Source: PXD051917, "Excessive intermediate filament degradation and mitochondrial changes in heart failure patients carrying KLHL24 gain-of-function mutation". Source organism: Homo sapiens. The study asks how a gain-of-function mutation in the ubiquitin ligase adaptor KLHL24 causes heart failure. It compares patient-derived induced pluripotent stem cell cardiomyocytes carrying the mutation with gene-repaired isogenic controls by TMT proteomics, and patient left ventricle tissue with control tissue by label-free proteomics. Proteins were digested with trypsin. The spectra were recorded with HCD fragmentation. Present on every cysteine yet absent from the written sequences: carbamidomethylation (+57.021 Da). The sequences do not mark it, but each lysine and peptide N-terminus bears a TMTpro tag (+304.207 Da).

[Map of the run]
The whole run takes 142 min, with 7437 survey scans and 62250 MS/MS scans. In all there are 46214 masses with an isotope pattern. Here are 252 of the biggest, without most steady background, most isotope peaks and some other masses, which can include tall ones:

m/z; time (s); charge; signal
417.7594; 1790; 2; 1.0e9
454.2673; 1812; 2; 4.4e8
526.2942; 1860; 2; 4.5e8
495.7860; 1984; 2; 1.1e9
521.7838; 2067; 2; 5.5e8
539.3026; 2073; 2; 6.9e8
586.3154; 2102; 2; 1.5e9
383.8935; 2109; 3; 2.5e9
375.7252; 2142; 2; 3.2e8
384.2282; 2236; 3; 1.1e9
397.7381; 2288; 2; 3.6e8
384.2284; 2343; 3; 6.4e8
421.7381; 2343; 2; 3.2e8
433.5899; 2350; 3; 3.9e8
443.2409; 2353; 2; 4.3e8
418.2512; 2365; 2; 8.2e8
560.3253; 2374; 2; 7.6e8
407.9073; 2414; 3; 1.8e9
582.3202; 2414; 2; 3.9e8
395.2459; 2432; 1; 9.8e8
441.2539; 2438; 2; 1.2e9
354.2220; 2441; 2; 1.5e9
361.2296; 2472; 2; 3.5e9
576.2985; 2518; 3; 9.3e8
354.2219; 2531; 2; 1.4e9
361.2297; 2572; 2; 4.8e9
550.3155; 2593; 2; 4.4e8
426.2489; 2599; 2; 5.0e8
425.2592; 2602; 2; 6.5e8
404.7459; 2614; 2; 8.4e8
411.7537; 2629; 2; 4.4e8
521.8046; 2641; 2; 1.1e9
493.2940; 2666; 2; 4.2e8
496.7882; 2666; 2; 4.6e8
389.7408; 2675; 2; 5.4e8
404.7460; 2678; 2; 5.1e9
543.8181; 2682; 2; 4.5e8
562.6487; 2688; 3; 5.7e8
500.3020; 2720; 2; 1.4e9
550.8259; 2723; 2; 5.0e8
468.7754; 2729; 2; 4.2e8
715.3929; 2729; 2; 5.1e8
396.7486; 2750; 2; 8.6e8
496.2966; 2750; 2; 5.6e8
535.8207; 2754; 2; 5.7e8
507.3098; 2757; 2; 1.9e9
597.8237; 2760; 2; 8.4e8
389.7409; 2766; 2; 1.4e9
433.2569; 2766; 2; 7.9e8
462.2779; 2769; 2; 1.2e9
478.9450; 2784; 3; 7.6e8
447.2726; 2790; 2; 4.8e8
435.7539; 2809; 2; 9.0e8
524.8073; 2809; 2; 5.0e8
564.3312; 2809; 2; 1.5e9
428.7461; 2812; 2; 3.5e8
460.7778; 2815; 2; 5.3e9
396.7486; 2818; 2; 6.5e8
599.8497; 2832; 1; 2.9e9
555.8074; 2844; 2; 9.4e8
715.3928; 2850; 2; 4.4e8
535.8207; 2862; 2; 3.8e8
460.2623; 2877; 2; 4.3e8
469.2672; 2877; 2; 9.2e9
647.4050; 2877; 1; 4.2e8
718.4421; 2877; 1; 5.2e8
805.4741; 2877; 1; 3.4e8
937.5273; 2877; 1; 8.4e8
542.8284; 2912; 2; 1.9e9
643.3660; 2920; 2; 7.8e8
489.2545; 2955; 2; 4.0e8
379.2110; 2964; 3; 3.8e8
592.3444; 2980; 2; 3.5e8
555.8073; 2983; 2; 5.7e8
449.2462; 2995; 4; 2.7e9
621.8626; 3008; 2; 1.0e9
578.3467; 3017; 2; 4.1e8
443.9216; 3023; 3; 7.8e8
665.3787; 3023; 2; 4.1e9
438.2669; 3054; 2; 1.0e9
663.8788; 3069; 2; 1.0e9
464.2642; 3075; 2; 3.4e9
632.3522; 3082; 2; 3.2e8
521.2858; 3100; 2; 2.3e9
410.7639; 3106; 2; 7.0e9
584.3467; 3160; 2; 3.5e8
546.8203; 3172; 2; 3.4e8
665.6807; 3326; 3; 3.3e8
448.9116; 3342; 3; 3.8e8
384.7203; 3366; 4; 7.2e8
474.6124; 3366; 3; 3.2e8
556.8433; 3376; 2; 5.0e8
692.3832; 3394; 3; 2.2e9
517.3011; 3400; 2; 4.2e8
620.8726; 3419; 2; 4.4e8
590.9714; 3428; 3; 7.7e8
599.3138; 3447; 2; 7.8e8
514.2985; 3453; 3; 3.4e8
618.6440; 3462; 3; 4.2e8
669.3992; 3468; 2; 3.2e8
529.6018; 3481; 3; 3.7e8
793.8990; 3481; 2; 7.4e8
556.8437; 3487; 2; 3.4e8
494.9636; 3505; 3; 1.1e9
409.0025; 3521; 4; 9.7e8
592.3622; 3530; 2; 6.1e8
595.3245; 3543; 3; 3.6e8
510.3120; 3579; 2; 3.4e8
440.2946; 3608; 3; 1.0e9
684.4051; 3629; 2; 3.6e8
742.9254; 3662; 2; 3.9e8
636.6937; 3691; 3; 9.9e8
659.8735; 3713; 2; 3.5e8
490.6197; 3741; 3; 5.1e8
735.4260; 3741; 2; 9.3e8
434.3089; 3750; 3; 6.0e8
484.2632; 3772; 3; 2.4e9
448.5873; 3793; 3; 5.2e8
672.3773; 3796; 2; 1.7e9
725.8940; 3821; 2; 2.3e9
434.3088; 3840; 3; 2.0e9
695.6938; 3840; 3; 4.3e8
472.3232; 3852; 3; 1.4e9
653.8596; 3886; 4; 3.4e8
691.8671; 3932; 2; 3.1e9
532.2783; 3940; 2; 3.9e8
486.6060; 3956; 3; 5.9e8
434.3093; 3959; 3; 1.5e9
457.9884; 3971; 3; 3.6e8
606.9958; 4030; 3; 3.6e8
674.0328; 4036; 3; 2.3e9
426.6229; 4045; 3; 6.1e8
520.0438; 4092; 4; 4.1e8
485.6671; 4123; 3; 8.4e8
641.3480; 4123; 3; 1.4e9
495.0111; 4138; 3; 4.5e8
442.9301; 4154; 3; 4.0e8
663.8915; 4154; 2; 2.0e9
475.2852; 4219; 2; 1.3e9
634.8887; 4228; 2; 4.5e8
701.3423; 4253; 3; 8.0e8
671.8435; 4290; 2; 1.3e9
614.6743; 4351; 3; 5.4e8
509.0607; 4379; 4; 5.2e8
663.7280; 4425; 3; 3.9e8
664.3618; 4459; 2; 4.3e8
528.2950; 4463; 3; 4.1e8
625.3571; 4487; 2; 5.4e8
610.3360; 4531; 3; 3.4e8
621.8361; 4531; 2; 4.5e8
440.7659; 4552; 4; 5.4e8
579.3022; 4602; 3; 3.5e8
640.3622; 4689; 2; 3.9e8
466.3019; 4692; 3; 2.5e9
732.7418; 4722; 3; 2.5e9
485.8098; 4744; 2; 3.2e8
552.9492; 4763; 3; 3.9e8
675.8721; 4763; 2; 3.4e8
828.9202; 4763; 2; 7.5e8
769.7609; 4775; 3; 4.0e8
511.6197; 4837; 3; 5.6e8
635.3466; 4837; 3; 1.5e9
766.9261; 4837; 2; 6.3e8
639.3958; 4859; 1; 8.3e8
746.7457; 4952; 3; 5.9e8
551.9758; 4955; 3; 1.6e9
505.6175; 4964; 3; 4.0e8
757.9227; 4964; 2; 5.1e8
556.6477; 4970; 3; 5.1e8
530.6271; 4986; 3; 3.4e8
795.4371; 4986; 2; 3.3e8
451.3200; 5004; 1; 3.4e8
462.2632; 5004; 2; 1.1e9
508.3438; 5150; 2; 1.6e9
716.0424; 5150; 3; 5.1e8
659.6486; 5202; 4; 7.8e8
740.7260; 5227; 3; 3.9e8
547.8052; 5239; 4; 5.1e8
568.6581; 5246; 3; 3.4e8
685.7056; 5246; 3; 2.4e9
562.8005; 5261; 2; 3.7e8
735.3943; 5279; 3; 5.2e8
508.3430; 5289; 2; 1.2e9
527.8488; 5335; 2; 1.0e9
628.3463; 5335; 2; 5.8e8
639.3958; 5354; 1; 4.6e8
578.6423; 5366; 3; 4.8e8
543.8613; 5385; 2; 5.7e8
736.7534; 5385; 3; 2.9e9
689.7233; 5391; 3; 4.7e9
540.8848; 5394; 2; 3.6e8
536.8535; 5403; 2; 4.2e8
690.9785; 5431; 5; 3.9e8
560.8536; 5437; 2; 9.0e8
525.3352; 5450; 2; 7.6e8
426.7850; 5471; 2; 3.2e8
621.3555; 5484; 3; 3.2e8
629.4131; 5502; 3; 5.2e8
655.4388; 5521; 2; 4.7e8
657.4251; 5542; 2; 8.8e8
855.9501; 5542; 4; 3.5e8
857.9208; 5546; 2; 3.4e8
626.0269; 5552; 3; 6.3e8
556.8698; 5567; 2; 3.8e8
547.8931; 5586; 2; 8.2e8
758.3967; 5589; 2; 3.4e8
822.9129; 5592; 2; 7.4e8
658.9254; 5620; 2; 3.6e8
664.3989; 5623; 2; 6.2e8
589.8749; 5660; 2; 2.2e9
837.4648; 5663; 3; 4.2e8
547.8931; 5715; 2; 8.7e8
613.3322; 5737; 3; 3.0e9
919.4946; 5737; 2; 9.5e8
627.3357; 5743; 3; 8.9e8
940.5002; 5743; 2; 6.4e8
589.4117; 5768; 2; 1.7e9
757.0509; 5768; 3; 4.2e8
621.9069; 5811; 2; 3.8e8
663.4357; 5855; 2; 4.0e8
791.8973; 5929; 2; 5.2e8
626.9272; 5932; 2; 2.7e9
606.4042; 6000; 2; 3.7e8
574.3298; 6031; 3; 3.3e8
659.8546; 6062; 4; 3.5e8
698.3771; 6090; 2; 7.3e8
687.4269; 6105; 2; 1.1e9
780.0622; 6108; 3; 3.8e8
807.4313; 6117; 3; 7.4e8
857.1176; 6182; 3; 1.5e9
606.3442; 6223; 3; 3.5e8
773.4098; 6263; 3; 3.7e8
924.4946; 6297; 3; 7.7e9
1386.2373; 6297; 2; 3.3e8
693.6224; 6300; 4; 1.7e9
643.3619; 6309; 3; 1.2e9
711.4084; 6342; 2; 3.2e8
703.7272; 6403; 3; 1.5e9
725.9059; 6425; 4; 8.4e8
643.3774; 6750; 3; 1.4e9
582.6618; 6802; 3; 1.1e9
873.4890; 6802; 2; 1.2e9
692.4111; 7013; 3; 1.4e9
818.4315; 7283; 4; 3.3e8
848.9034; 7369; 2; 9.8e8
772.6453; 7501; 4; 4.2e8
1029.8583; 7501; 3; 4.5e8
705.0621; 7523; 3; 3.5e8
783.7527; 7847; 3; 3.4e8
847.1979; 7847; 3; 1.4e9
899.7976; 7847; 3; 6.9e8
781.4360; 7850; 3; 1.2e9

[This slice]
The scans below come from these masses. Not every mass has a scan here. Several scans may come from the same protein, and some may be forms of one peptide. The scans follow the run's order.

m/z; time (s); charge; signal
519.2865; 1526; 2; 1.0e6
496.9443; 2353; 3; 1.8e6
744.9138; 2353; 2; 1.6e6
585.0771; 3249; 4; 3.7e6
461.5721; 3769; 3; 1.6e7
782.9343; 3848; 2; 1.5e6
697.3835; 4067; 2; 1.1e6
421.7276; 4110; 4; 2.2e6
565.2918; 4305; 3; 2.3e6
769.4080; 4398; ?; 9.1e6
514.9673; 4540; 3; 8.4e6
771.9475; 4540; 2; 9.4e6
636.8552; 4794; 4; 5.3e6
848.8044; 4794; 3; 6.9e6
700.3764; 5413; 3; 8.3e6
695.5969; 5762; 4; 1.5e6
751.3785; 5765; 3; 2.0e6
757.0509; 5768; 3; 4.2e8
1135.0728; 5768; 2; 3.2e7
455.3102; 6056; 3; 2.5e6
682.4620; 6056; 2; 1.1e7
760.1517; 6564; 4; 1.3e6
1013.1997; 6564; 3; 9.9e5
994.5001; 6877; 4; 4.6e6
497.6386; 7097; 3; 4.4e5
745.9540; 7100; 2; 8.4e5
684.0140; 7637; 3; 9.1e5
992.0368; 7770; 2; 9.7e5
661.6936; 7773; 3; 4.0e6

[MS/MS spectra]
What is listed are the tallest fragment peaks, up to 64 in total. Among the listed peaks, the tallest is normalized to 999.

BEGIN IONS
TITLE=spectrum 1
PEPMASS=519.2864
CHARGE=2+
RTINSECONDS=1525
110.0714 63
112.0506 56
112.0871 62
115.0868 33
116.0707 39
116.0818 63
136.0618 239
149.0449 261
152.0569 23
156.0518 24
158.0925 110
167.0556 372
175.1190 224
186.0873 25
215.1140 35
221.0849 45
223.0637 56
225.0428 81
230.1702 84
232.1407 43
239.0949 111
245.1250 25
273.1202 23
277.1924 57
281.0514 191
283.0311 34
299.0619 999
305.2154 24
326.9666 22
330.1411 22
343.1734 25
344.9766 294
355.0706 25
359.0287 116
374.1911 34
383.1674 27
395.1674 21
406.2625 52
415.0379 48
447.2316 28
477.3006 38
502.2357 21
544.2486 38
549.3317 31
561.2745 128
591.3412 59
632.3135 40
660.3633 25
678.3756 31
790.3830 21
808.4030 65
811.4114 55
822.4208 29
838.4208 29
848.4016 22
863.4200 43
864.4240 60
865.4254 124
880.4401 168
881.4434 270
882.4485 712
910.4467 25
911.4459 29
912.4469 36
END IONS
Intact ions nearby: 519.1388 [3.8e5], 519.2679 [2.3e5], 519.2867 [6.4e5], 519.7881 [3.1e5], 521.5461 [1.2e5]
Putative peptide: TANSQGR, very likely, 90%
Source protein: Nuclear receptor corepressor 1 (NCOR1, O75376) (or a close relative)
Annotation:
- y(1), 175.12
- y(2), 232.14
- y(4), 447.23
- y(5), 561.27
- y(6), 632.31
- b(1), 406.26
- b(2), 477.30
- b(3), 591.34
- b(4), 678.38
- y(1)-17, 158.09
- y(2)-17, 215.11
- y(3)-17, 343.17
- y(5)-17, 544.25
- b(4)-18, 660.36
- Imm-R-17, 112.09
- tag ion, 305.22

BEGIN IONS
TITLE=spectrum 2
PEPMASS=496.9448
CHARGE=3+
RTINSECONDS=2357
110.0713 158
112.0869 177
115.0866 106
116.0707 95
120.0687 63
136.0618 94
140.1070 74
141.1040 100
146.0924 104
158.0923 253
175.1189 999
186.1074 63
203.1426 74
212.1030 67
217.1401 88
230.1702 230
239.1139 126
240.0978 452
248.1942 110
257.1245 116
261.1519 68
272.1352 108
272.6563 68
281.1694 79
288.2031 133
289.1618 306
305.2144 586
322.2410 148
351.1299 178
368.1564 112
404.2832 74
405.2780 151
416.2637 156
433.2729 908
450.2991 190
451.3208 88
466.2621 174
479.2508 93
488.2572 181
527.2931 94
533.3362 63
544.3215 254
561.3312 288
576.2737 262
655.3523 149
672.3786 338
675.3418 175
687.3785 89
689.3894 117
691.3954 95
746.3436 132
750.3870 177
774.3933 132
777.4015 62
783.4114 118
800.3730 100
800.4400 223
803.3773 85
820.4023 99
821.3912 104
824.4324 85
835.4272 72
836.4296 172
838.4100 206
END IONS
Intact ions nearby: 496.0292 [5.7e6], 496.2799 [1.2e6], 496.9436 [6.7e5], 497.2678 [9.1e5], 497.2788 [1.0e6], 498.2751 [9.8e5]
Putative peptide: QQQQQQQLR, near certain, 99%
Source protein: Nuclear receptor corepressor 1 (NCOR1, O75376) (or a close relative)
Annotation:
- y(1), 175.12
- y(2), 288.20
- y(3), 416.26
- y(4), 544.32
- y(5), 672.38
- y(6), 800.44
- b(1), 433.27
- b(2), 561.33
- b(3), 689.39
- y(1)-17, 158.09
- y(4)-17, 527.29
- y(5)-17, 655.35
- y(6)-17, 783.41
- a(1), 405.28
- a(2), 533.34
- Imm-R-17, 112.09
- tag ion, 305.21

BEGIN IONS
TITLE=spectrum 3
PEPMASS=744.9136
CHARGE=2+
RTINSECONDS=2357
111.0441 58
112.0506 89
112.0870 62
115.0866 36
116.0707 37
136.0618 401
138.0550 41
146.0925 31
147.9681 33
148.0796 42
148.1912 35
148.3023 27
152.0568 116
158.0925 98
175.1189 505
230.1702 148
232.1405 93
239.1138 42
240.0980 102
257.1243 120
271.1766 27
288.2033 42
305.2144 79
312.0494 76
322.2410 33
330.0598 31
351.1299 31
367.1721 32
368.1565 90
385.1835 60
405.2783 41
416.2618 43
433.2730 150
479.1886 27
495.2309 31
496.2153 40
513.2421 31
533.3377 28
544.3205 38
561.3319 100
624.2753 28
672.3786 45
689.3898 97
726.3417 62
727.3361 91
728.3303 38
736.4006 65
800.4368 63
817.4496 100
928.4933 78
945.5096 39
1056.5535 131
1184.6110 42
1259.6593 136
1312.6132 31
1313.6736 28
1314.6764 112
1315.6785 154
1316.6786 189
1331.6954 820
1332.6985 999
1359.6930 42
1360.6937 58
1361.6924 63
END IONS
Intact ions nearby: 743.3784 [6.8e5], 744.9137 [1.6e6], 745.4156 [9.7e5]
Same neutral mass as scan 2, in a different charge state and at about the same time. Recurring here: scan 2's b(2), b(3), y(1), y(2), y(3), y(4), y(5) and y(6).
Putative peptide: QQQQQQQLR, near certain, 99%
Source protein: Nuclear receptor corepressor 1 (NCOR1, O75376) (or a close relative)
Annotation:
- y(1), 175.12
- y(2), 288.20
- y(3), 416.26
- y(4), 544.32
- y(5), 672.38
- y(6), 800.44
- y(7), 928.49
- y(8), 1056.55
- b(1), 433.27
- b(2), 561.33
- b(3), 689.39
- b(4), 817.45
- b(5), 945.51
- y(1)-17, 158.09
- y(2)-17, 271.18
- a(1), 405.28
- a(2), 533.34
- precursor-17(2+), 736.40
- internal QQQ, 385.18
- internal QQQQ, 513.24
- Imm-R-17, 112.09
- tag ion, 305.21

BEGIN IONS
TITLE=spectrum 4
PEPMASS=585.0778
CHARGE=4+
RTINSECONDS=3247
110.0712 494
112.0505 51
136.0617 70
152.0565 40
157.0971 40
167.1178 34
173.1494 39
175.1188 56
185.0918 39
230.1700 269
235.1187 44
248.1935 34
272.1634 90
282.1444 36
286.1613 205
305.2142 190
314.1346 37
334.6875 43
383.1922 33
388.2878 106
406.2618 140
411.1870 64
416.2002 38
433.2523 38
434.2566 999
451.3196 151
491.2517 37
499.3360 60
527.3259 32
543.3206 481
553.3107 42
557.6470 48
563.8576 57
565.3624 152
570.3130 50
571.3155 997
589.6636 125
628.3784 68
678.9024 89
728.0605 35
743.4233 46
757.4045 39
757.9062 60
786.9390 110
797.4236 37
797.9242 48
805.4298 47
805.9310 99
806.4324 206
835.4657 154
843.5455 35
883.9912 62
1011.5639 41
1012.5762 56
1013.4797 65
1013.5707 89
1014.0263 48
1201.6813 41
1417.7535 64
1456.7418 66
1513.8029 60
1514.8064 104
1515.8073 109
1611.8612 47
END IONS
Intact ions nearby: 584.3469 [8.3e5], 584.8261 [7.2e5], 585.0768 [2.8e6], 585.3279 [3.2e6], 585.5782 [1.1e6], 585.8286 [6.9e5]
Putative peptide: EHPPSETEEKNK, near certain, 99%
Source protein: Malonyl-CoA decarboxylase, mitochondrial (MLYCD, O95822)
Annotation:
- y(1), 451.32
- y(2), 565.36
- y(3)(2+), 499.34
- y(4)(2+), 563.86
- y(5)(2+), 628.38
- y(6)(2+), 678.90
- y(7)(2+), 743.42
- y(8)(2+), 786.94
- y(9)(2+), 835.47
- y(10)(2+), 883.99
- y(10)(3+), 589.66
- b(1), 434.26
- b(2), 571.32
- b(2)(2+), 286.16
- b(3)(2+), 334.69
- b(6)(2+), 491.25
- b(2)-18, 553.31
- a(1), 406.26
- a(2), 543.32
- internal PS-28, 157.10
- internal PS, 185.09
- internal HP, 235.12
- internal PPS, 282.14
- internal PSE, 314.13
- internal PPSE, 411.19
- Imm-H, 110.07
- tag ion, 305.21

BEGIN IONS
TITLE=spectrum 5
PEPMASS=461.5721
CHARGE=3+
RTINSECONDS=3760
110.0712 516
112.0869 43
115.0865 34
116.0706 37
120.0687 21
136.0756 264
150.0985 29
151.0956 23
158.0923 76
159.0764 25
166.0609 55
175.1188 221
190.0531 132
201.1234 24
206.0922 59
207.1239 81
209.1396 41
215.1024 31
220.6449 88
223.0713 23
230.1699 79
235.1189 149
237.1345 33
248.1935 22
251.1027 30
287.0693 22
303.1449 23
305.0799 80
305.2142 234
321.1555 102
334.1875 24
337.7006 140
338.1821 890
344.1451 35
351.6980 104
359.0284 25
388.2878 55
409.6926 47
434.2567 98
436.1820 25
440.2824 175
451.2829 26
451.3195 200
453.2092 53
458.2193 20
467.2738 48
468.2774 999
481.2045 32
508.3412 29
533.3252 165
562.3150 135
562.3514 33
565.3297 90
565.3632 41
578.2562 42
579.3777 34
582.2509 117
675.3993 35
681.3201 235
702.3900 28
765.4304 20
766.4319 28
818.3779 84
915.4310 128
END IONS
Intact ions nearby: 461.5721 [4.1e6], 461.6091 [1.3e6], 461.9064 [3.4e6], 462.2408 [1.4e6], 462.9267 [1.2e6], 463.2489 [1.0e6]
Putative peptide: YPHVEDYR, near certain, 99%
Source protein: Proteasome activator complex subunit 3 (PSME3, P61289)
Annotation:
- y(1), 175.12
- y(2), 338.18
- y(3), 453.21
- y(4), 582.25
- y(5), 681.32
- y(6), 818.38
- y(6)(2+), 409.69
- y(7), 915.43
- y(7)(2+), 458.22
- b(1), 468.28
- b(2), 565.33
- b(3), 702.39
- b(3)(2+), 351.70
- y(1)-17, 158.09
- y(2)-17, 321.16
- y(3)-17, 436.18
- a(1), 440.28
- internal PH-28, 207.12
- internal HV-28, 209.14
- internal PH, 235.12
- internal HV, 237.13
- internal PHV, 334.19
- internal VED, 344.15
- internal HVED, 481.20
- internal PHVED, 578.26
- Imm-H, 110.07
- Imm-R-17, 112.09
- Imm-Y, 136.08
- tag ion, 305.21

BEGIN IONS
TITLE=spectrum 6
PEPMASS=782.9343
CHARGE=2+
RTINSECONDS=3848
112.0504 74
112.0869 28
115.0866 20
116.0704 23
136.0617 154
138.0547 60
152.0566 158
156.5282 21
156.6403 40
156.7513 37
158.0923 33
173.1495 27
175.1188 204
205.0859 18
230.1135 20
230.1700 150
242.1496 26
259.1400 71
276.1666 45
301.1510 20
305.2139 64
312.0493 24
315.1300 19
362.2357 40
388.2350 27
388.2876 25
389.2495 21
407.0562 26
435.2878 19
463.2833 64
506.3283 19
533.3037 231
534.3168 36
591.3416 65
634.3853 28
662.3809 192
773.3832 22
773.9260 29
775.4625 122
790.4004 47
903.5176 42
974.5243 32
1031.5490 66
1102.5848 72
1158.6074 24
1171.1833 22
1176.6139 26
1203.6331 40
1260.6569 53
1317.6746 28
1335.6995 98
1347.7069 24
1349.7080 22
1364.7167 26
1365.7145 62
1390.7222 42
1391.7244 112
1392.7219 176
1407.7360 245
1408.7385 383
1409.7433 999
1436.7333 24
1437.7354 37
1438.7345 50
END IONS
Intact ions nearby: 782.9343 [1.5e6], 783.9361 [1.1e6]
Putative peptide: GTAGAIQEGSITR, near certain, 99%
Source protein: Nuclear receptor corepressor 1 (NCOR1, O75376)
Annotation:
- y(1), 175.12
- y(2), 276.17
- y(3), 389.25
- y(5), 533.30
- y(7), 790.40
- y(9), 974.52
- y(10), 1031.55
- y(11), 1102.58
- y(12), 1203.63
- b(1), 362.24
- b(2), 463.28
- b(3), 534.32
- b(4), 591.34
- b(5), 662.38
- b(6), 775.46
- b(7), 903.52
- b(10), 1176.61
- y(1)-17, 158.09
- y(2)-17, 259.14
- y(7)-17, 773.38
- b(10)-18, 1158.61
- a(2), 435.29
- a(3), 506.33
- a(5), 634.39
- precursor-18(2+), 773.93
- internal TAG, 230.11
- internal GAI, 242.15
- internal TAGA, 301.15
- internal QEG, 315.13
- Imm-R-17, 112.09
- tag ion, 305.21

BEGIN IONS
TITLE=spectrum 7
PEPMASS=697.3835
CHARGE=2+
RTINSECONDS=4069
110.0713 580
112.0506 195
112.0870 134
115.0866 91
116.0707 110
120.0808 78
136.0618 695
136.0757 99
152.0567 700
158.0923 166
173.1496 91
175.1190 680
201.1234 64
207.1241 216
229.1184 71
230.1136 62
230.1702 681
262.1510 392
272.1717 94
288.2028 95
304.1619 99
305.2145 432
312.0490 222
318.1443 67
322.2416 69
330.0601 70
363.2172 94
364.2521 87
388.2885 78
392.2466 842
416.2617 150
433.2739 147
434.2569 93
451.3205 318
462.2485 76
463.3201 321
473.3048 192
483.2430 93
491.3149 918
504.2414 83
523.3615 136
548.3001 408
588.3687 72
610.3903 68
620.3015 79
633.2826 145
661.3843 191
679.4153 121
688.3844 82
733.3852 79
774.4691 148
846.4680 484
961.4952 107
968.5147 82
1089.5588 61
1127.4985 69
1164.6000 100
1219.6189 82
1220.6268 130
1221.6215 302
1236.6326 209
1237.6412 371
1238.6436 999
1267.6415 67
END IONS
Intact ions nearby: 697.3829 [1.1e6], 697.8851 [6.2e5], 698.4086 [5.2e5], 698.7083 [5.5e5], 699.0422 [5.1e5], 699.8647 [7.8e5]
Putative peptide: QDILTQESR, near certain, 99%
Source protein: Nuclear receptor corepressor 1 (NCOR1, O75376)
Annotation:
- y(1), 175.12
- y(2), 262.15
- y(5), 620.30
- y(6), 733.39
- y(7), 846.47
- y(8), 961.50
- b(1), 433.27
- b(2), 548.30
- b(3), 661.38
- b(4), 774.47
- y(1)-17, 158.09
- precursor-18(2+), 688.38
- Imm-R-17, 112.09
- tag ion, 305.21

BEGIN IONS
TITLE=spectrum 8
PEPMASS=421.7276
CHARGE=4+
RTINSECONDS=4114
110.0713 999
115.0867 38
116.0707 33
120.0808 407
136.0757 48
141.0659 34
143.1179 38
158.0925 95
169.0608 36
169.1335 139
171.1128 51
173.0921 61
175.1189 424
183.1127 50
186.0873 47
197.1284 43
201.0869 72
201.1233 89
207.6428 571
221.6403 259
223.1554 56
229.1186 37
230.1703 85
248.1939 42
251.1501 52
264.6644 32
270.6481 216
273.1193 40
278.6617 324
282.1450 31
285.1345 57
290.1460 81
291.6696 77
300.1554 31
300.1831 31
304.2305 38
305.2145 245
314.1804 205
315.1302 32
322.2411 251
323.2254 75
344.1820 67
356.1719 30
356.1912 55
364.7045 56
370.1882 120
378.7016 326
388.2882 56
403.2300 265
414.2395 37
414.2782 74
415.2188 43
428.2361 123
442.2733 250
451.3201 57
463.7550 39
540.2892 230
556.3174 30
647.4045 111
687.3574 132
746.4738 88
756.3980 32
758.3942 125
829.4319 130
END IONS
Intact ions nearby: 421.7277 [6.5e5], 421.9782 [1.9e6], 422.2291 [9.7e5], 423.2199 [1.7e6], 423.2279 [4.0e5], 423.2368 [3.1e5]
Putative peptide: HNAEVAAFHLDR, near certain, 99%
Source protein: Glycosaminoglycan xylosylkinase (FAM20B, O75063)
Annotation:
- y(1), 175.12
- y(2), 290.15
- y(3), 403.23
- y(4), 540.29
- y(4)(2+), 270.65
- y(5), 687.36
- y(5)(2+), 344.18
- y(6), 758.39
- y(7), 829.43
- y(7)(2+), 415.22
- b(1), 442.27
- b(1)(2+), 221.64
- b(2), 556.32
- b(2)(2+), 278.66
- b(3)(2+), 314.18
- b(4), 756.40
- b(4)(2+), 378.70
- b(5)(2+), 428.24
- b(6)(2+), 463.76
- y(1)-17, 158.09
- y(2)-17, 273.12
- b(4)-17(2+), 370.19
- a(1), 414.28
- internal VA-28, 143.12
- internal VA, 171.11
- internal AE-28, 173.09
- internal NA, 186.09
- internal AE, 201.09
- internal EV-28, 201.12
- internal HL-28, 223.16
- internal EV, 229.12
- internal HL, 251.15
- internal AEV-18, 282.15
- internal FH, 285.13
- internal AEV, 300.16
- internal NAE, 315.13
- internal AFH, 356.17
- Imm-H, 110.07
- Imm-F, 120.08
- tag ion, 305.21

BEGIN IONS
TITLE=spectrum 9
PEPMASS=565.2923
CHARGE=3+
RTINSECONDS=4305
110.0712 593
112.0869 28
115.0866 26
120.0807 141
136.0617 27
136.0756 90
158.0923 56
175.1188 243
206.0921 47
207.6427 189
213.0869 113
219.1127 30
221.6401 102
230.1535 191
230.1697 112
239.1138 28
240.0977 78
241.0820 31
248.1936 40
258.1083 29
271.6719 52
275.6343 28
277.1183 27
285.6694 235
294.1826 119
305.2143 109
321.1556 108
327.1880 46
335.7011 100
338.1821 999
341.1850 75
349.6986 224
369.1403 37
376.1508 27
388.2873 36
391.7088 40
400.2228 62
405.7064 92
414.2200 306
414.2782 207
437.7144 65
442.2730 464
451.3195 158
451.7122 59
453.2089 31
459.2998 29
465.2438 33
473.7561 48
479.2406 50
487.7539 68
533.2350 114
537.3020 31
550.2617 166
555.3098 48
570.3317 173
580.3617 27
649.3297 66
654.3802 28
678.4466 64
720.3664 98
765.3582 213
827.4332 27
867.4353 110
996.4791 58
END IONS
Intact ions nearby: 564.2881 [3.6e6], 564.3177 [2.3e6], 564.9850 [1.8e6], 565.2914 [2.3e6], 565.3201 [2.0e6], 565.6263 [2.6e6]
Putative peptide: HQQEFAVPDYR, near certain, 99%
Source protein: Nuclear receptor corepressor 1 (NCOR1, O75376)
Annotation:
- y(1), 175.12
- y(2), 338.18
- y(3), 453.21
- y(4), 550.26
- y(4)(2+), 275.63
- y(5), 649.33
- y(6), 720.37
- y(7), 867.44
- y(8), 996.48
- b(1), 442.27
- b(1)(2+), 221.64
- b(2), 570.33
- b(2)(2+), 285.67
- b(3)(2+), 349.70
- b(4), 827.43
- b(4)(2+), 414.22
- b(5)(2+), 487.75
- y(1)-17, 158.09
- y(2)-17, 321.16
- y(4)-17, 533.24
- b(3)-17(2+), 341.19
- b(4)-17(2+), 405.71
- b(5)-17(2+), 479.24
- a(1), 414.28
- internal PD, 213.09
- internal FA, 219.11
- internal QE-18, 240.10
- internal QE, 258.11
- internal EF, 277.12
- internal PDY, 376.15
- Imm-H, 110.07
- Imm-R-17, 112.09
- Imm-F, 120.08
- Imm-Y, 136.08
- tag ion, 305.21

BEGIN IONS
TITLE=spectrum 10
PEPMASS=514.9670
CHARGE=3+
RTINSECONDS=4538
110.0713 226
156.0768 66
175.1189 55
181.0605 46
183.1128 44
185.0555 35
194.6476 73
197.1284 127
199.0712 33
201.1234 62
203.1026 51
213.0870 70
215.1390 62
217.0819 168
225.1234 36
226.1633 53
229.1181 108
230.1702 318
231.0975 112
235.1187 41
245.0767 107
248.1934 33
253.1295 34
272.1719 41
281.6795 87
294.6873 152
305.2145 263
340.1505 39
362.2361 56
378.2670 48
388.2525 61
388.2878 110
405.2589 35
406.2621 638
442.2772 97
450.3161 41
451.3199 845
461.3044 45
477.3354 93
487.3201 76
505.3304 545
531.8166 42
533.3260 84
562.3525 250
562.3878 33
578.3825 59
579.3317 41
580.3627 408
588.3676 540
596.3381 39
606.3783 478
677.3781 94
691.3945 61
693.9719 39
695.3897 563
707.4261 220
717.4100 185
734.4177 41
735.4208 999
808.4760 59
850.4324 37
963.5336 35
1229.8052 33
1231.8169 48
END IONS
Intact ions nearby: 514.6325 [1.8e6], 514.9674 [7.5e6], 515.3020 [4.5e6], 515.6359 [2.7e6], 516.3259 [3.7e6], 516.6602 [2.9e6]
Putative peptide: TVTEIDEK, near certain, 99%
Source protein: Proteasome activator complex subunit 3 (PSME3, P61289)
Annotation:
- y(1), 451.32
- y(1)(2+), 226.16
- y(2), 580.36
- y(3), 695.39
- y(4), 808.48
- b(1), 406.26
- b(2), 505.33
- b(3), 606.38
- b(4), 735.42
- b(6), 963.53
- y(2)-18, 562.35
- y(2)-18(2+), 281.68
- y(3)-18, 677.38
- b(2)-18, 487.32
- b(3)-18, 588.37
- b(4)-18, 717.41
- a(1), 378.27
- a(2), 477.34
- a(3), 578.38
- a(4), 707.43
- internal VT-18, 183.11
- internal VT, 201.12
- internal TE-28, 203.10
- internal TE-18, 213.09
- internal DE-28, 217.08
- internal ID, 229.12
- internal TE, 231.10
- internal DE, 245.08
- tag ion, 305.21

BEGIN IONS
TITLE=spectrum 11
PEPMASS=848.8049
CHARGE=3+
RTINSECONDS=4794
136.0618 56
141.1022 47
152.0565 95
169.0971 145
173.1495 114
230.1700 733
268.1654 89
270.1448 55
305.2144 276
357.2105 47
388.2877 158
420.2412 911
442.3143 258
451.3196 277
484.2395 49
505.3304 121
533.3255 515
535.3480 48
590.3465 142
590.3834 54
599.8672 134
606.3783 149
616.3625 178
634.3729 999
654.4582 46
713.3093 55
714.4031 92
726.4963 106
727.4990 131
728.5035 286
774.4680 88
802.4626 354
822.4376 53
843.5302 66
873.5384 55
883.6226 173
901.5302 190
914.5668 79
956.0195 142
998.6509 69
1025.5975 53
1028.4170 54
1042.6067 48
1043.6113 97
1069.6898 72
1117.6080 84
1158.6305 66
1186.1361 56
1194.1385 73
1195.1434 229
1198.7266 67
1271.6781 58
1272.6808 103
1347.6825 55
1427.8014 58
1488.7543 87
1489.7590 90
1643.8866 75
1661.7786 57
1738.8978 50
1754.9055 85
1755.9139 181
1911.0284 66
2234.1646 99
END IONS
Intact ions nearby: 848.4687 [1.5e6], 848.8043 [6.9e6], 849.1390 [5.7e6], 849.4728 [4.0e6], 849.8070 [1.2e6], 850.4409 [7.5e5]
Putative peptide: DLTPAVTDNDEADKK, near certain, 99%
Source protein: Selenocysteine-specific elongation factor (EEFSEC, P57772)
Annotation:
- y(1), 451.32
- y(2), 883.62
- y(2)(2+), 442.31
- y(3), 998.65
- y(4), 1069.69
- y(4)(2+), 535.35
- y(5), 1198.73
- y(5)(2+), 599.87
- y(7), 1427.80
- y(7)(2+), 714.40
- y(9), 1643.89
- y(9)(2+), 822.44
- y(12), 1911.03
- y(12)(2+), 956.02
- b(1), 420.24
- b(2), 533.33
- b(3), 634.37
- b(5), 802.46
- b(6), 901.53
- b(8), 1117.61
- b(13), 1661.78
- b(3)-18, 616.36
- a(2), 505.33
- a(3), 606.38
- a(5), 774.47
- a(6), 873.54
- internal PA-28, 141.10
- internal PA, 169.10
- internal PAV, 268.17
- internal TPA, 270.14
- internal PAVTD, 484.24
- tag ion, 305.21

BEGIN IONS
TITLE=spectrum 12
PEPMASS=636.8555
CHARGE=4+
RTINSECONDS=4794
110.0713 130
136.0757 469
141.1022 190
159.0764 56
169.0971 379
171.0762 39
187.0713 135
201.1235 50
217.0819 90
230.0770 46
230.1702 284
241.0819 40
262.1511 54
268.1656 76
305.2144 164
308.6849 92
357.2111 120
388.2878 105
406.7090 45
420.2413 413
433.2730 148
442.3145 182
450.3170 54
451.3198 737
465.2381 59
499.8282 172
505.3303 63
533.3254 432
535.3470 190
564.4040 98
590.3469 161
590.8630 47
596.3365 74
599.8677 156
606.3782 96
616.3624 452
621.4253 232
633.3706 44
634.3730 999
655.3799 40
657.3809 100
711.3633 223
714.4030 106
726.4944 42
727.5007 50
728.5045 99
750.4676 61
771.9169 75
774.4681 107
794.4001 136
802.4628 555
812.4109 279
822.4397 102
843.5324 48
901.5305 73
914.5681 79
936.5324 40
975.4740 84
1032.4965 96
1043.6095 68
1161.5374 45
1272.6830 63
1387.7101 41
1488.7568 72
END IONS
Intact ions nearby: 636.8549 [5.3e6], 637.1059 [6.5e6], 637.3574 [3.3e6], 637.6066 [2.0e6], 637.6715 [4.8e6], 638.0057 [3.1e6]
Same neutral mass as scan 11, in a different charge state and at about the same time. Recurring here: scan 11's b(5), b(6), y(1), y(2)(2+), y(4)(2+), y(5)(2+), y(7)(2+) and y(9)(2+).
Putative peptide: DLTPAVTDNDEADKK, near certain, 99%
Source protein: Selenocysteine-specific elongation factor (EEFSEC, P57772)
Annotation:
- y(1), 451.32
- y(2)(2+), 442.31
- y(3)(2+), 499.83
- y(4)(2+), 535.35
- y(5)(2+), 599.87
- y(6)(2+), 657.38
- y(7)(2+), 714.40
- y(8)(2+), 771.92
- y(9)(2+), 822.44
- b(1), 420.24
- b(2), 533.33
- b(3), 634.37
- b(5), 802.46
- b(6), 901.53
- y(5)-18(2+), 590.86
- b(3)-18, 616.36
- a(2), 505.33
- a(3), 606.38
- a(5), 774.47
- internal PA-28, 141.10
- internal AD-28, 159.08
- internal PA, 169.10
- internal AD, 187.07
- internal VT, 201.12
- internal TD, 217.08
- internal DN, 230.08
- internal PAV, 268.17
- tag ion, 305.21
Apparently also in the isolation window: QYDTYGEEGLK [z=3] - y(2) 564.40, b(2) 596.34, y(3) 621.43, b(3) 711.36, y(4) 750.47, b(4) 812.41, y(6) 936.53, b(5) 975.47, b(6) 1032.50, b(7) 1161.54

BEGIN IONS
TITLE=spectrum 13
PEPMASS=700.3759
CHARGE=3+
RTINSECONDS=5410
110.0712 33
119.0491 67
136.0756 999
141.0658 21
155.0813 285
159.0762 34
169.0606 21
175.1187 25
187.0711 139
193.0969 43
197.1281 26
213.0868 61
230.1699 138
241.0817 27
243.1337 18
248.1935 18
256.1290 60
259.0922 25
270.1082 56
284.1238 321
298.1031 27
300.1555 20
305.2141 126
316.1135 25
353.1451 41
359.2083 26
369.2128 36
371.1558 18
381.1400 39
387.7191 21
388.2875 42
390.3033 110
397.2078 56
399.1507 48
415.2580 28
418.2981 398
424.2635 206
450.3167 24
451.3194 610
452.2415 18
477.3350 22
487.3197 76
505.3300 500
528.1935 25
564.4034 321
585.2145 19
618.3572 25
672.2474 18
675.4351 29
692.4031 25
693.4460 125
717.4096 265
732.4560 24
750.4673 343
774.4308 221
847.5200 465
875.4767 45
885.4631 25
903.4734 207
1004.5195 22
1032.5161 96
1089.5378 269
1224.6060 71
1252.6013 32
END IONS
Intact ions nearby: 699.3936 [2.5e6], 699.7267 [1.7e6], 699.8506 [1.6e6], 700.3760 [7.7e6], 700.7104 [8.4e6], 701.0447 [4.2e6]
Putative peptide: ISPDGEEGYPGELK, near certain, 99%
Source protein: Galactose mutarotase (GALM, Q96C23)
Annotation:
- y(1), 451.32
- y(2), 564.40
- y(3), 693.45
- y(4), 750.47
- y(5), 847.52
- y(5)(2+), 424.26
- b(1), 418.30
- b(2), 505.33
- b(4), 717.41
- b(5), 774.43
- b(6), 903.47
- b(7), 1032.52
- b(8), 1089.54
- b(9), 1252.60
- y(3)-18, 675.44
- y(4)-18, 732.46
- y(5)-18(2+), 415.26
- b(2)-18, 487.32
- b(6)-18, 885.46
- a(1), 390.30
- a(2), 477.34
- a(6), 875.48
- a(7), 1004.52
- a(9), 1224.61
- internal PG, 155.08
- internal GE-28, 159.08
- internal GE-18, 169.06
- internal GE, 187.07
- internal PD, 213.09
- internal EE-18, 241.08
- internal EL, 243.13
- internal EE, 259.09
- internal PDG, 270.11
- internal PGE, 284.12
- internal GEE-18, 298.10
- internal GEL, 300.16
- internal GEE, 316.11
- internal PGEL, 397.21
- internal PDGE, 399.15
- internal PDGEE, 528.19
- internal PDGEEG, 585.21
- Imm-Y, 136.08
- tag ion, 305.21

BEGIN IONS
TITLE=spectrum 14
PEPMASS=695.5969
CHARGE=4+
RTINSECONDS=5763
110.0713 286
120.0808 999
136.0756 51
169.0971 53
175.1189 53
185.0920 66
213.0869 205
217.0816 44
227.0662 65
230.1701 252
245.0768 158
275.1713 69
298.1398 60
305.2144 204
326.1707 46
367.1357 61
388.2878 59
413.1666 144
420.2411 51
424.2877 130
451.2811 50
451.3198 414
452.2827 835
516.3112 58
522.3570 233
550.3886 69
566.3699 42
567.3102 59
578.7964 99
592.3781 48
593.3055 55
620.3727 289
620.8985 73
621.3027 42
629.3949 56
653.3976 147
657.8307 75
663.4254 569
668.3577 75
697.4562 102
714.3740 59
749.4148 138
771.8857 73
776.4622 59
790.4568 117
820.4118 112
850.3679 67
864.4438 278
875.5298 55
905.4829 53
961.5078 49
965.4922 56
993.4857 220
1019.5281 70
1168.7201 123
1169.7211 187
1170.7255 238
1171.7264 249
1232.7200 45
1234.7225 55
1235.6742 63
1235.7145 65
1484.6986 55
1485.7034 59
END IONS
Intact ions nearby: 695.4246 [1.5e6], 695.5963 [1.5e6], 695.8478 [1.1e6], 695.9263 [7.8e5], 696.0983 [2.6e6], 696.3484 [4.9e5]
Putative peptide: FPAEDEFPDLSAHNN(+0.98)HMAK, very likely, 95%; alternatively FPAEDEFPDLSAHN(+0.98)NHMAK, long shot, 5%
The peaks do not settle the modification site.
Source protein: Creatine kinase B-type (CKB, P12277)
Annotation for the leading candidate:
- y(1), 451.32
- y(2), 522.36
- y(3), 653.40
- y(4), 790.46
- y(5), 905.48
- y(6), 1019.53
- y(7)(2+), 578.80
- y(9)(2+), 657.83
- y(10)(2+), 714.37
- y(11)(2+), 771.89
- y(12)(2+), 820.41
- b(1), 452.28
- b(3), 620.37
- b(4), 749.41
- b(5), 864.44
- b(6), 993.49
- a(1), 424.29
- a(3), 592.38
- a(6), 965.49
- internal PA, 169.10
- internal PD-28, 185.09
- internal PD, 213.09
- internal ED-28, 217.08
- internal ED-18, 227.07
- internal ED, 245.08
- internal PAE, 298.14
- internal PDL, 326.17
- internal HNN(+0.98), 367.14
- internal PAED, 413.17
- internal PDLSAH, 621.30
- Imm-H, 110.07
- Imm-F, 120.08
- tag ion, 305.21

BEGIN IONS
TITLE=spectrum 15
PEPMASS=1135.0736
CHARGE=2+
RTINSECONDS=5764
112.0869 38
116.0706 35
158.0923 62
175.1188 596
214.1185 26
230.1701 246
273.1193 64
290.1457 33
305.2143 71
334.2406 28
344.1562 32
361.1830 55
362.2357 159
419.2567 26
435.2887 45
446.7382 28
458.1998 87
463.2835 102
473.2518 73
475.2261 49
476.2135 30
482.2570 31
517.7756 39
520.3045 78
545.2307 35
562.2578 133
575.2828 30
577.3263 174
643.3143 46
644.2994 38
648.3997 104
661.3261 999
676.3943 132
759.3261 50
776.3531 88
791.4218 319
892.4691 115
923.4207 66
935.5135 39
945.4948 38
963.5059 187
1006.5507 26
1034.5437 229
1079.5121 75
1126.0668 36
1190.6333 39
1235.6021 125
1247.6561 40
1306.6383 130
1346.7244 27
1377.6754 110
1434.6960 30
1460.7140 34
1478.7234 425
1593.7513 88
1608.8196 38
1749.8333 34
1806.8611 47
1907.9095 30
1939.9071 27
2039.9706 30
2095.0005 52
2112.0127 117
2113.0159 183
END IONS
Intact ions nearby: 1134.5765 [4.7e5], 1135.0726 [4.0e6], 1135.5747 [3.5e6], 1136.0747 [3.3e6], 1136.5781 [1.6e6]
Putative peptide: GTGGVDTAAVGGVFDVSNADR, near certain, 99%
Source protein: Creatine kinase B-type (CKB, P12277)
Annotation:
- y(1), 175.12
- y(2), 290.15
- y(3), 361.18
- y(4), 475.23
- y(5), 562.26
- y(6), 661.33
- y(7), 776.35
- y(8), 923.42
- y(10), 1079.51
- y(12), 1235.60
- y(13), 1306.64
- y(14), 1377.68
- y(15), 1478.72
- y(16), 1593.75
- y(18), 1749.83
- y(19), 1806.86
- y(20), 1907.91
- b(1), 362.24
- b(2), 463.28
- b(3), 520.30
- b(4), 577.33
- b(5), 676.39
- b(6), 791.42
- b(7), 892.47
- b(8), 963.51
- b(9), 1034.54
- b(11), 1190.63
- b(12), 1247.66
- b(13), 1346.72
- b(15), 1608.82
- y(1)-17, 158.09
- y(2)-17, 273.12
- y(3)-17, 344.16
- y(4)-17, 458.20
- y(5)-17, 545.23
- y(6)-18, 643.31
- y(6)-17, 644.30
- y(7)-17, 759.33
- y(15)-18, 1460.71
- b(8)-18, 945.49
- a(1), 334.24
- a(2), 435.29
- a(5), 648.40
- a(8), 935.51
- a(9), 1006.55
- precursor-18(2+), 1126.07
- internal GGV, 214.12
- Imm-R-17, 112.09
- tag ion, 305.21

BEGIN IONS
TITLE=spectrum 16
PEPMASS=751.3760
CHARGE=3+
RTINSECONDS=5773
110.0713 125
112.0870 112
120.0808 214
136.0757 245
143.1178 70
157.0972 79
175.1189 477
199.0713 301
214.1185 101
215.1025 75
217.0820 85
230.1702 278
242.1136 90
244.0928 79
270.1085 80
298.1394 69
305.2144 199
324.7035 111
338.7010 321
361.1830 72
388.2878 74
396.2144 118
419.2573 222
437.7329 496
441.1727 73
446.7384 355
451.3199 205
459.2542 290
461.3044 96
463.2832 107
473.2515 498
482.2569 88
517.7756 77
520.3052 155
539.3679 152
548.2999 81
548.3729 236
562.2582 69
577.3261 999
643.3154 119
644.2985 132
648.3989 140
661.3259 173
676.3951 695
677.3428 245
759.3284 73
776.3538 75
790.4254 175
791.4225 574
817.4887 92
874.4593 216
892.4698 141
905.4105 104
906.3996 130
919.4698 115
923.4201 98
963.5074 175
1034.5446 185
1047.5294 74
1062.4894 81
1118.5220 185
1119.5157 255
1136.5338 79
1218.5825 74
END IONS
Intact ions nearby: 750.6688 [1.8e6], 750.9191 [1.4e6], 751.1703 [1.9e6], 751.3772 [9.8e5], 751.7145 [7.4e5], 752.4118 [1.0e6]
Putative peptide: no reliable match

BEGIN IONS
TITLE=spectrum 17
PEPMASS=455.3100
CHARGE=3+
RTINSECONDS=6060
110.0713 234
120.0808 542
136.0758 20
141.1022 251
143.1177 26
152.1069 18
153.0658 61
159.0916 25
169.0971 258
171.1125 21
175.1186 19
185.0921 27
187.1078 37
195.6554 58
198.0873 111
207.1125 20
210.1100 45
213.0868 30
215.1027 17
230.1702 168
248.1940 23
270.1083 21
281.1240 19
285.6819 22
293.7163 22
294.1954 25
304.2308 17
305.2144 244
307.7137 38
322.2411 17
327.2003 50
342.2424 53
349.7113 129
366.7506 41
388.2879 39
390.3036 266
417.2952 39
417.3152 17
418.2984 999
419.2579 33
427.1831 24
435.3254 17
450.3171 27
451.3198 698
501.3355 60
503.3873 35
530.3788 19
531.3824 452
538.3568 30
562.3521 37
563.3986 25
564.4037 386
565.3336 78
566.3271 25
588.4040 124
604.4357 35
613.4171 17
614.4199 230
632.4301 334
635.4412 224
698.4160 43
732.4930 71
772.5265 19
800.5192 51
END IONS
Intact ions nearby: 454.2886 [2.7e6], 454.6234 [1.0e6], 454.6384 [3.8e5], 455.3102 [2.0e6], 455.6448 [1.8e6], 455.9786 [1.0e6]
Putative peptide: ILTPALK, near certain, 99%
Source protein: Selenocysteine-specific elongation factor (EEFSEC, P57772)
Annotation:
- y(1), 451.32
- y(2), 564.40
- y(3), 635.44
- y(4), 732.49
- y(4)(2+), 366.75
- b(1), 418.30
- b(2), 531.38
- b(3), 632.43
- b(5), 800.52
- b(3)-18, 614.42
- a(1), 390.30
- a(2), 503.39
- a(3), 604.44
- a(5), 772.53
- internal PA-28, 141.10
- internal PA, 169.10
- tag ion, 305.21

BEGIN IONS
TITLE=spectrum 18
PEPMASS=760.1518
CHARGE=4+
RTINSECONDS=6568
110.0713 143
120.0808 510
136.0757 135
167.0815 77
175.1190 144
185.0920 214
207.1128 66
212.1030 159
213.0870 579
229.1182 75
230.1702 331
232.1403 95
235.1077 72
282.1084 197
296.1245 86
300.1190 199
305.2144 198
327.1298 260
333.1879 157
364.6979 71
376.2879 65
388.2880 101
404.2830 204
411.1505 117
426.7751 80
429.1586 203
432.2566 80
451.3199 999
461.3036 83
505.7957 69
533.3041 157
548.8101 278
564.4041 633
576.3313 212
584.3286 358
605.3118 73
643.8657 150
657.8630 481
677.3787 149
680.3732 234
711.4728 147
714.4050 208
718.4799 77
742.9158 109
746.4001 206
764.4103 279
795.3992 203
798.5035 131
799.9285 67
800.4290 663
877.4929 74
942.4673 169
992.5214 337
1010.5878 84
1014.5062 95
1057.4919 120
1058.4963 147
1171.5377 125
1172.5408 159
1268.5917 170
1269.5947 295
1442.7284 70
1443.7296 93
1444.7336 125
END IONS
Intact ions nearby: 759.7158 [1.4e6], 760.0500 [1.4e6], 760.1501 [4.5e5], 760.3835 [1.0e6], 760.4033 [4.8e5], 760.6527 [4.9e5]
Putative peptide: KDEDAFLGDPDTDPDSFLK, near certain, 99%
Source protein: Glutathione hydrolase 7 (GGT7, Q9UJ14)
Annotation:
- y(1), 451.32
- y(2), 564.40
- y(3), 711.47
- y(4), 798.50
- y(6), 1010.59
- y(6)(2+), 505.80
- b(2)(2+), 426.78
- b(4)(2+), 548.81
- b(5)(2+), 584.33
- b(6)(2+), 657.86
- b(7)(2+), 714.41
- b(8)(2+), 742.92
- b(9)(2+), 800.43
- b(13)(2+), 1014.51
- internal PDS-18, 282.11
- internal PDS, 300.12
- internal DPDT, 429.16
- Imm-F, 120.08
- tag ion, 305.21

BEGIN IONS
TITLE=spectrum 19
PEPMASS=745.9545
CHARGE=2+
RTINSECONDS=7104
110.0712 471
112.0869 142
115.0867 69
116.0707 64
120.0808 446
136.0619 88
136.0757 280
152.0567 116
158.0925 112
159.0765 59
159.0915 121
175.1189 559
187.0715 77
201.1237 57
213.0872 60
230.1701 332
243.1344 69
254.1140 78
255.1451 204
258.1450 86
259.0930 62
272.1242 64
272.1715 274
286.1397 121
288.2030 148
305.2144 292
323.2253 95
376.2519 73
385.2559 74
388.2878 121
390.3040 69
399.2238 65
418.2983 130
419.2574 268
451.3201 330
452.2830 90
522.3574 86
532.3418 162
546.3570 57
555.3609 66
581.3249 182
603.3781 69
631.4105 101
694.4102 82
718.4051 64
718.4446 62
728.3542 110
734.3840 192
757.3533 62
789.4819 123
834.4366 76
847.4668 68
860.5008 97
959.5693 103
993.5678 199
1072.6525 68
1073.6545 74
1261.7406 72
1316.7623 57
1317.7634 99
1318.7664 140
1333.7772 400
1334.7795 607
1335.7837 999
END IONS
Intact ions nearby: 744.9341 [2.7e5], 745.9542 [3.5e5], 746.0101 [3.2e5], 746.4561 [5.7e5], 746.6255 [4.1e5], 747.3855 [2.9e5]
Putative peptide: NIVSAFGIIPR, near certain, 99%
Source protein: Pseudouridylate synthase 7 homolog (PUS7, Q96PZ0)
Annotation:
- y(1), 175.12
- y(2), 272.17
- y(3), 385.26
- y(5), 555.36
- y(8), 860.50
- y(9), 959.57
- y(10), 1072.65
- b(1), 419.26
- b(2), 532.34
- b(3), 631.41
- b(4), 718.44
- b(5), 789.48
- b(7), 993.57
- y(1)-17, 158.09
- y(2)-17, 255.15
- internal VSA, 258.15
- Imm-R-17, 112.09
- Imm-F, 120.08
- tag ion, 305.21
- y(10)+i, 1073.65

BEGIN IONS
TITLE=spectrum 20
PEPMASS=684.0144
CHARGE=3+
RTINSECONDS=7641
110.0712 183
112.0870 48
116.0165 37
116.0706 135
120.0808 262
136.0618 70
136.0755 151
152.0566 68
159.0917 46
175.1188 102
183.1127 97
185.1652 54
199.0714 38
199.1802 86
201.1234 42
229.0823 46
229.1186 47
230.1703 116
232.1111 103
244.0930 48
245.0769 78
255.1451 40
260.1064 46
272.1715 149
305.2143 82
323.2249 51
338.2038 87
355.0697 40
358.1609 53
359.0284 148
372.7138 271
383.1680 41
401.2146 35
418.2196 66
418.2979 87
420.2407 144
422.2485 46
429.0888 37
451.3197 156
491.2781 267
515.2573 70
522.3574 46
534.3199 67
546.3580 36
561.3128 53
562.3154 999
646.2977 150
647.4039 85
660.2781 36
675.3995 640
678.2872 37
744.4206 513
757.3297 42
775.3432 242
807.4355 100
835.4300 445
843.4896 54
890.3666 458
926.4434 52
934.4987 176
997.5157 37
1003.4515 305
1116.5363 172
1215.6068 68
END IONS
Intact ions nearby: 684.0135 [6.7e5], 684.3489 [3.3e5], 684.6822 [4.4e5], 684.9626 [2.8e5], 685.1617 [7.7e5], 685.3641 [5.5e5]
Putative peptide: DAALCVLIDEMNERP, near certain, 99%
Source protein: Mediator of RNA polymerase II transcription subunit 7 (MED7, O43513)
Annotation:
- y(1), 116.07
- y(2), 272.17
- y(3), 401.21
- y(4), 515.26
- y(5), 646.30
- y(6), 775.34
- y(7), 890.37
- y(8), 1003.45
- y(9), 1116.54
- y(10), 1215.61
- b(1), 420.24
- b(2), 491.28
- b(3), 562.32
- b(4), 675.40
- b(5), 835.43
- b(6), 934.50
- y(2)-17, 255.15
- y(6)-18, 757.33
- a(3), 534.32
- a(4), 647.40
- a(5), 807.44
- internal ID-28, 201.12
- internal ID, 229.12
- internal CV-28, 232.11
- internal NE, 244.09
- internal DE, 245.08
- internal CV, 260.11
- internal IDE, 358.16
- Imm-R-17, 112.09
- tag ion, 305.21

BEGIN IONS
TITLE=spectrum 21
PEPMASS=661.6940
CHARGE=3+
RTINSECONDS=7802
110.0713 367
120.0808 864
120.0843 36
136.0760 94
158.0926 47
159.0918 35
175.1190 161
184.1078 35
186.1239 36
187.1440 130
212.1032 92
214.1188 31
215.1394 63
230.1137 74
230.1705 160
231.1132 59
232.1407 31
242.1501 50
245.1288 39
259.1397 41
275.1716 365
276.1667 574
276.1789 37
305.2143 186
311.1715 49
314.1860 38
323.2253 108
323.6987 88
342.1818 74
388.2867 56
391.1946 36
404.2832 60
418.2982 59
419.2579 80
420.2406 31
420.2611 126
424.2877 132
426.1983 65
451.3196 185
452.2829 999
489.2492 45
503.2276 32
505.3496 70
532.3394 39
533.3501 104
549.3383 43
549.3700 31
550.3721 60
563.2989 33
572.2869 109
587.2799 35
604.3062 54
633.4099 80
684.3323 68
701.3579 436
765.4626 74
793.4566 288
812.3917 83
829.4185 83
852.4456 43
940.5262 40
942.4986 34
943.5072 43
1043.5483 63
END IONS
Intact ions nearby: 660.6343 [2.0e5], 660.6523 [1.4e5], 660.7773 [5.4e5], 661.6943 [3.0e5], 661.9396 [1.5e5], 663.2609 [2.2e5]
Putative peptide: FPPFFTLQPNVDTR, near certain, 99%
Source protein: Vacuolar protein-sorting-associated protein 25 (VPS25, Q9BRG1)
Annotation:
- y(1), 175.12
- y(2), 276.17
- y(3), 391.19
- y(5), 604.31
- y(6), 701.36
- y(7), 829.42
- y(8), 942.50
- y(9), 1043.55
- b(1), 452.28
- b(2), 549.34
- b(4), 793.46
- b(5), 940.53
- y(1)-17, 158.09
- y(2)-17, 259.14
- y(5)-17, 587.28
- y(6)-17, 684.33
- y(7)-17, 812.39
- a(1), 424.29
- a(4), 765.46
- internal PN-28, 184.11
- internal NV-28, 186.12
- internal TL-28, 187.14
- internal PN, 212.10
- internal NV, 214.12
- internal TL, 215.14
- internal LQ, 242.15
- internal PF, 245.13
- internal PNV, 311.17
- internal PPF, 342.18
- internal PNVD, 426.20
- internal PPFF, 489.25
- Imm-F, 120.08
- tag ion, 305.21

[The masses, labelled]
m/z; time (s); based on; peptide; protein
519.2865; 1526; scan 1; TANSQGR; NCOR1 (or a close relative)
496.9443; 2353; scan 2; QQQQQQQLR; NCOR1 (or a close relative)
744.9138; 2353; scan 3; QQQQQQQLR; NCOR1 (or a close relative)
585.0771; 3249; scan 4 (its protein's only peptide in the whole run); EHPPSETEEKNK; MLYCD (rests on one peptide)
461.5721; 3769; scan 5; YPHVEDYR; PSME3
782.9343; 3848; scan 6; GTAGAIQEGSITR; NCOR1
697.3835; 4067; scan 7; QDILTQESR; NCOR1
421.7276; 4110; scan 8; HNAEVAAFHLDR; FAM20B
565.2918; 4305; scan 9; HQQEFAVPDYR; NCOR1
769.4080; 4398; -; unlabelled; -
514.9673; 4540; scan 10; TVTEIDEK; PSME3
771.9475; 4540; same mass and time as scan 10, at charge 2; TVTEIDEK; PSME3
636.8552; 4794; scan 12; DLTPAVTDNDEADKK; EEFSEC
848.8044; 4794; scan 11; DLTPAVTDNDEADKK; EEFSEC
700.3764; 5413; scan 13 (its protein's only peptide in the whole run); ISPDGEEGYPGELK; GALM (rests on one peptide)
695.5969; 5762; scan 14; FPAEDEFPDLSAHNN(+0.98)HMAK (site uncertain); CKB
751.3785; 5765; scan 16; unlabelled; -
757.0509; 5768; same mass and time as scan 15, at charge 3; GTGGVDTAAVGGVFDVSNADR; CKB
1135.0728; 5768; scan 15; GTGGVDTAAVGGVFDVSNADR; CKB
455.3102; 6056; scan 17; ILTPALK; EEFSEC
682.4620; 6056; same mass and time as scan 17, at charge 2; ILTPALK; EEFSEC
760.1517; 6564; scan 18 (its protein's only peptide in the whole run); KDEDAFLGDPDTDPDSFLK; GGT7 (rests on one peptide)
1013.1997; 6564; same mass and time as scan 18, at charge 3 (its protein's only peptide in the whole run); KDEDAFLGDPDTDPDSFLK; GGT7 (rests on one peptide)
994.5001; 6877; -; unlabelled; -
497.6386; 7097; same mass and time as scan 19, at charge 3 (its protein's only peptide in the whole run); NIVSAFGIIPR; PUS7 (rests on one peptide)
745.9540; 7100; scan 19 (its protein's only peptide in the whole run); NIVSAFGIIPR; PUS7 (rests on one peptide)
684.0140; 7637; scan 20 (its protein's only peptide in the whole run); DAALCVLIDEMNERP; MED7 (rests on one peptide)
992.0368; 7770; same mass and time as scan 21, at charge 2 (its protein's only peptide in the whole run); FPPFFTLQPNVDTR; VPS25 (rests on one peptide)
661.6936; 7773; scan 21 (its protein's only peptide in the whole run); FPPFFTLQPNVDTR; VPS25 (rests on one peptide)

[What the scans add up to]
- Scans 1, 2, 3, 6, 7 and 9: 5 peptides of Nuclear receptor corepressor 1 (NCOR1, O75376). These scans cover residues 34-44, 58-66, 574-580, 1134-1146 and 1357-1365 of its 2440 residues. 2 of the peptides could also come from a close relative.
- Scans 5 and 10: 2 peptides of Proteasome activator complex subunit 3 (PSME3, P61289). These scans cover residues 196-203 and 205-212 of its 254 residues.
- Scans 11, 12 and 17: 2 peptides of Selenocysteine-specific elongation factor (EEFSEC, P57772). These scans cover residues 383-397 and 543-549 of its 596 residues.
- Scans 14 and 15: 2 peptides of Creatine kinase B-type (CKB, P12277). These scans cover residues 14-32 and 321-341 of its 381 residues.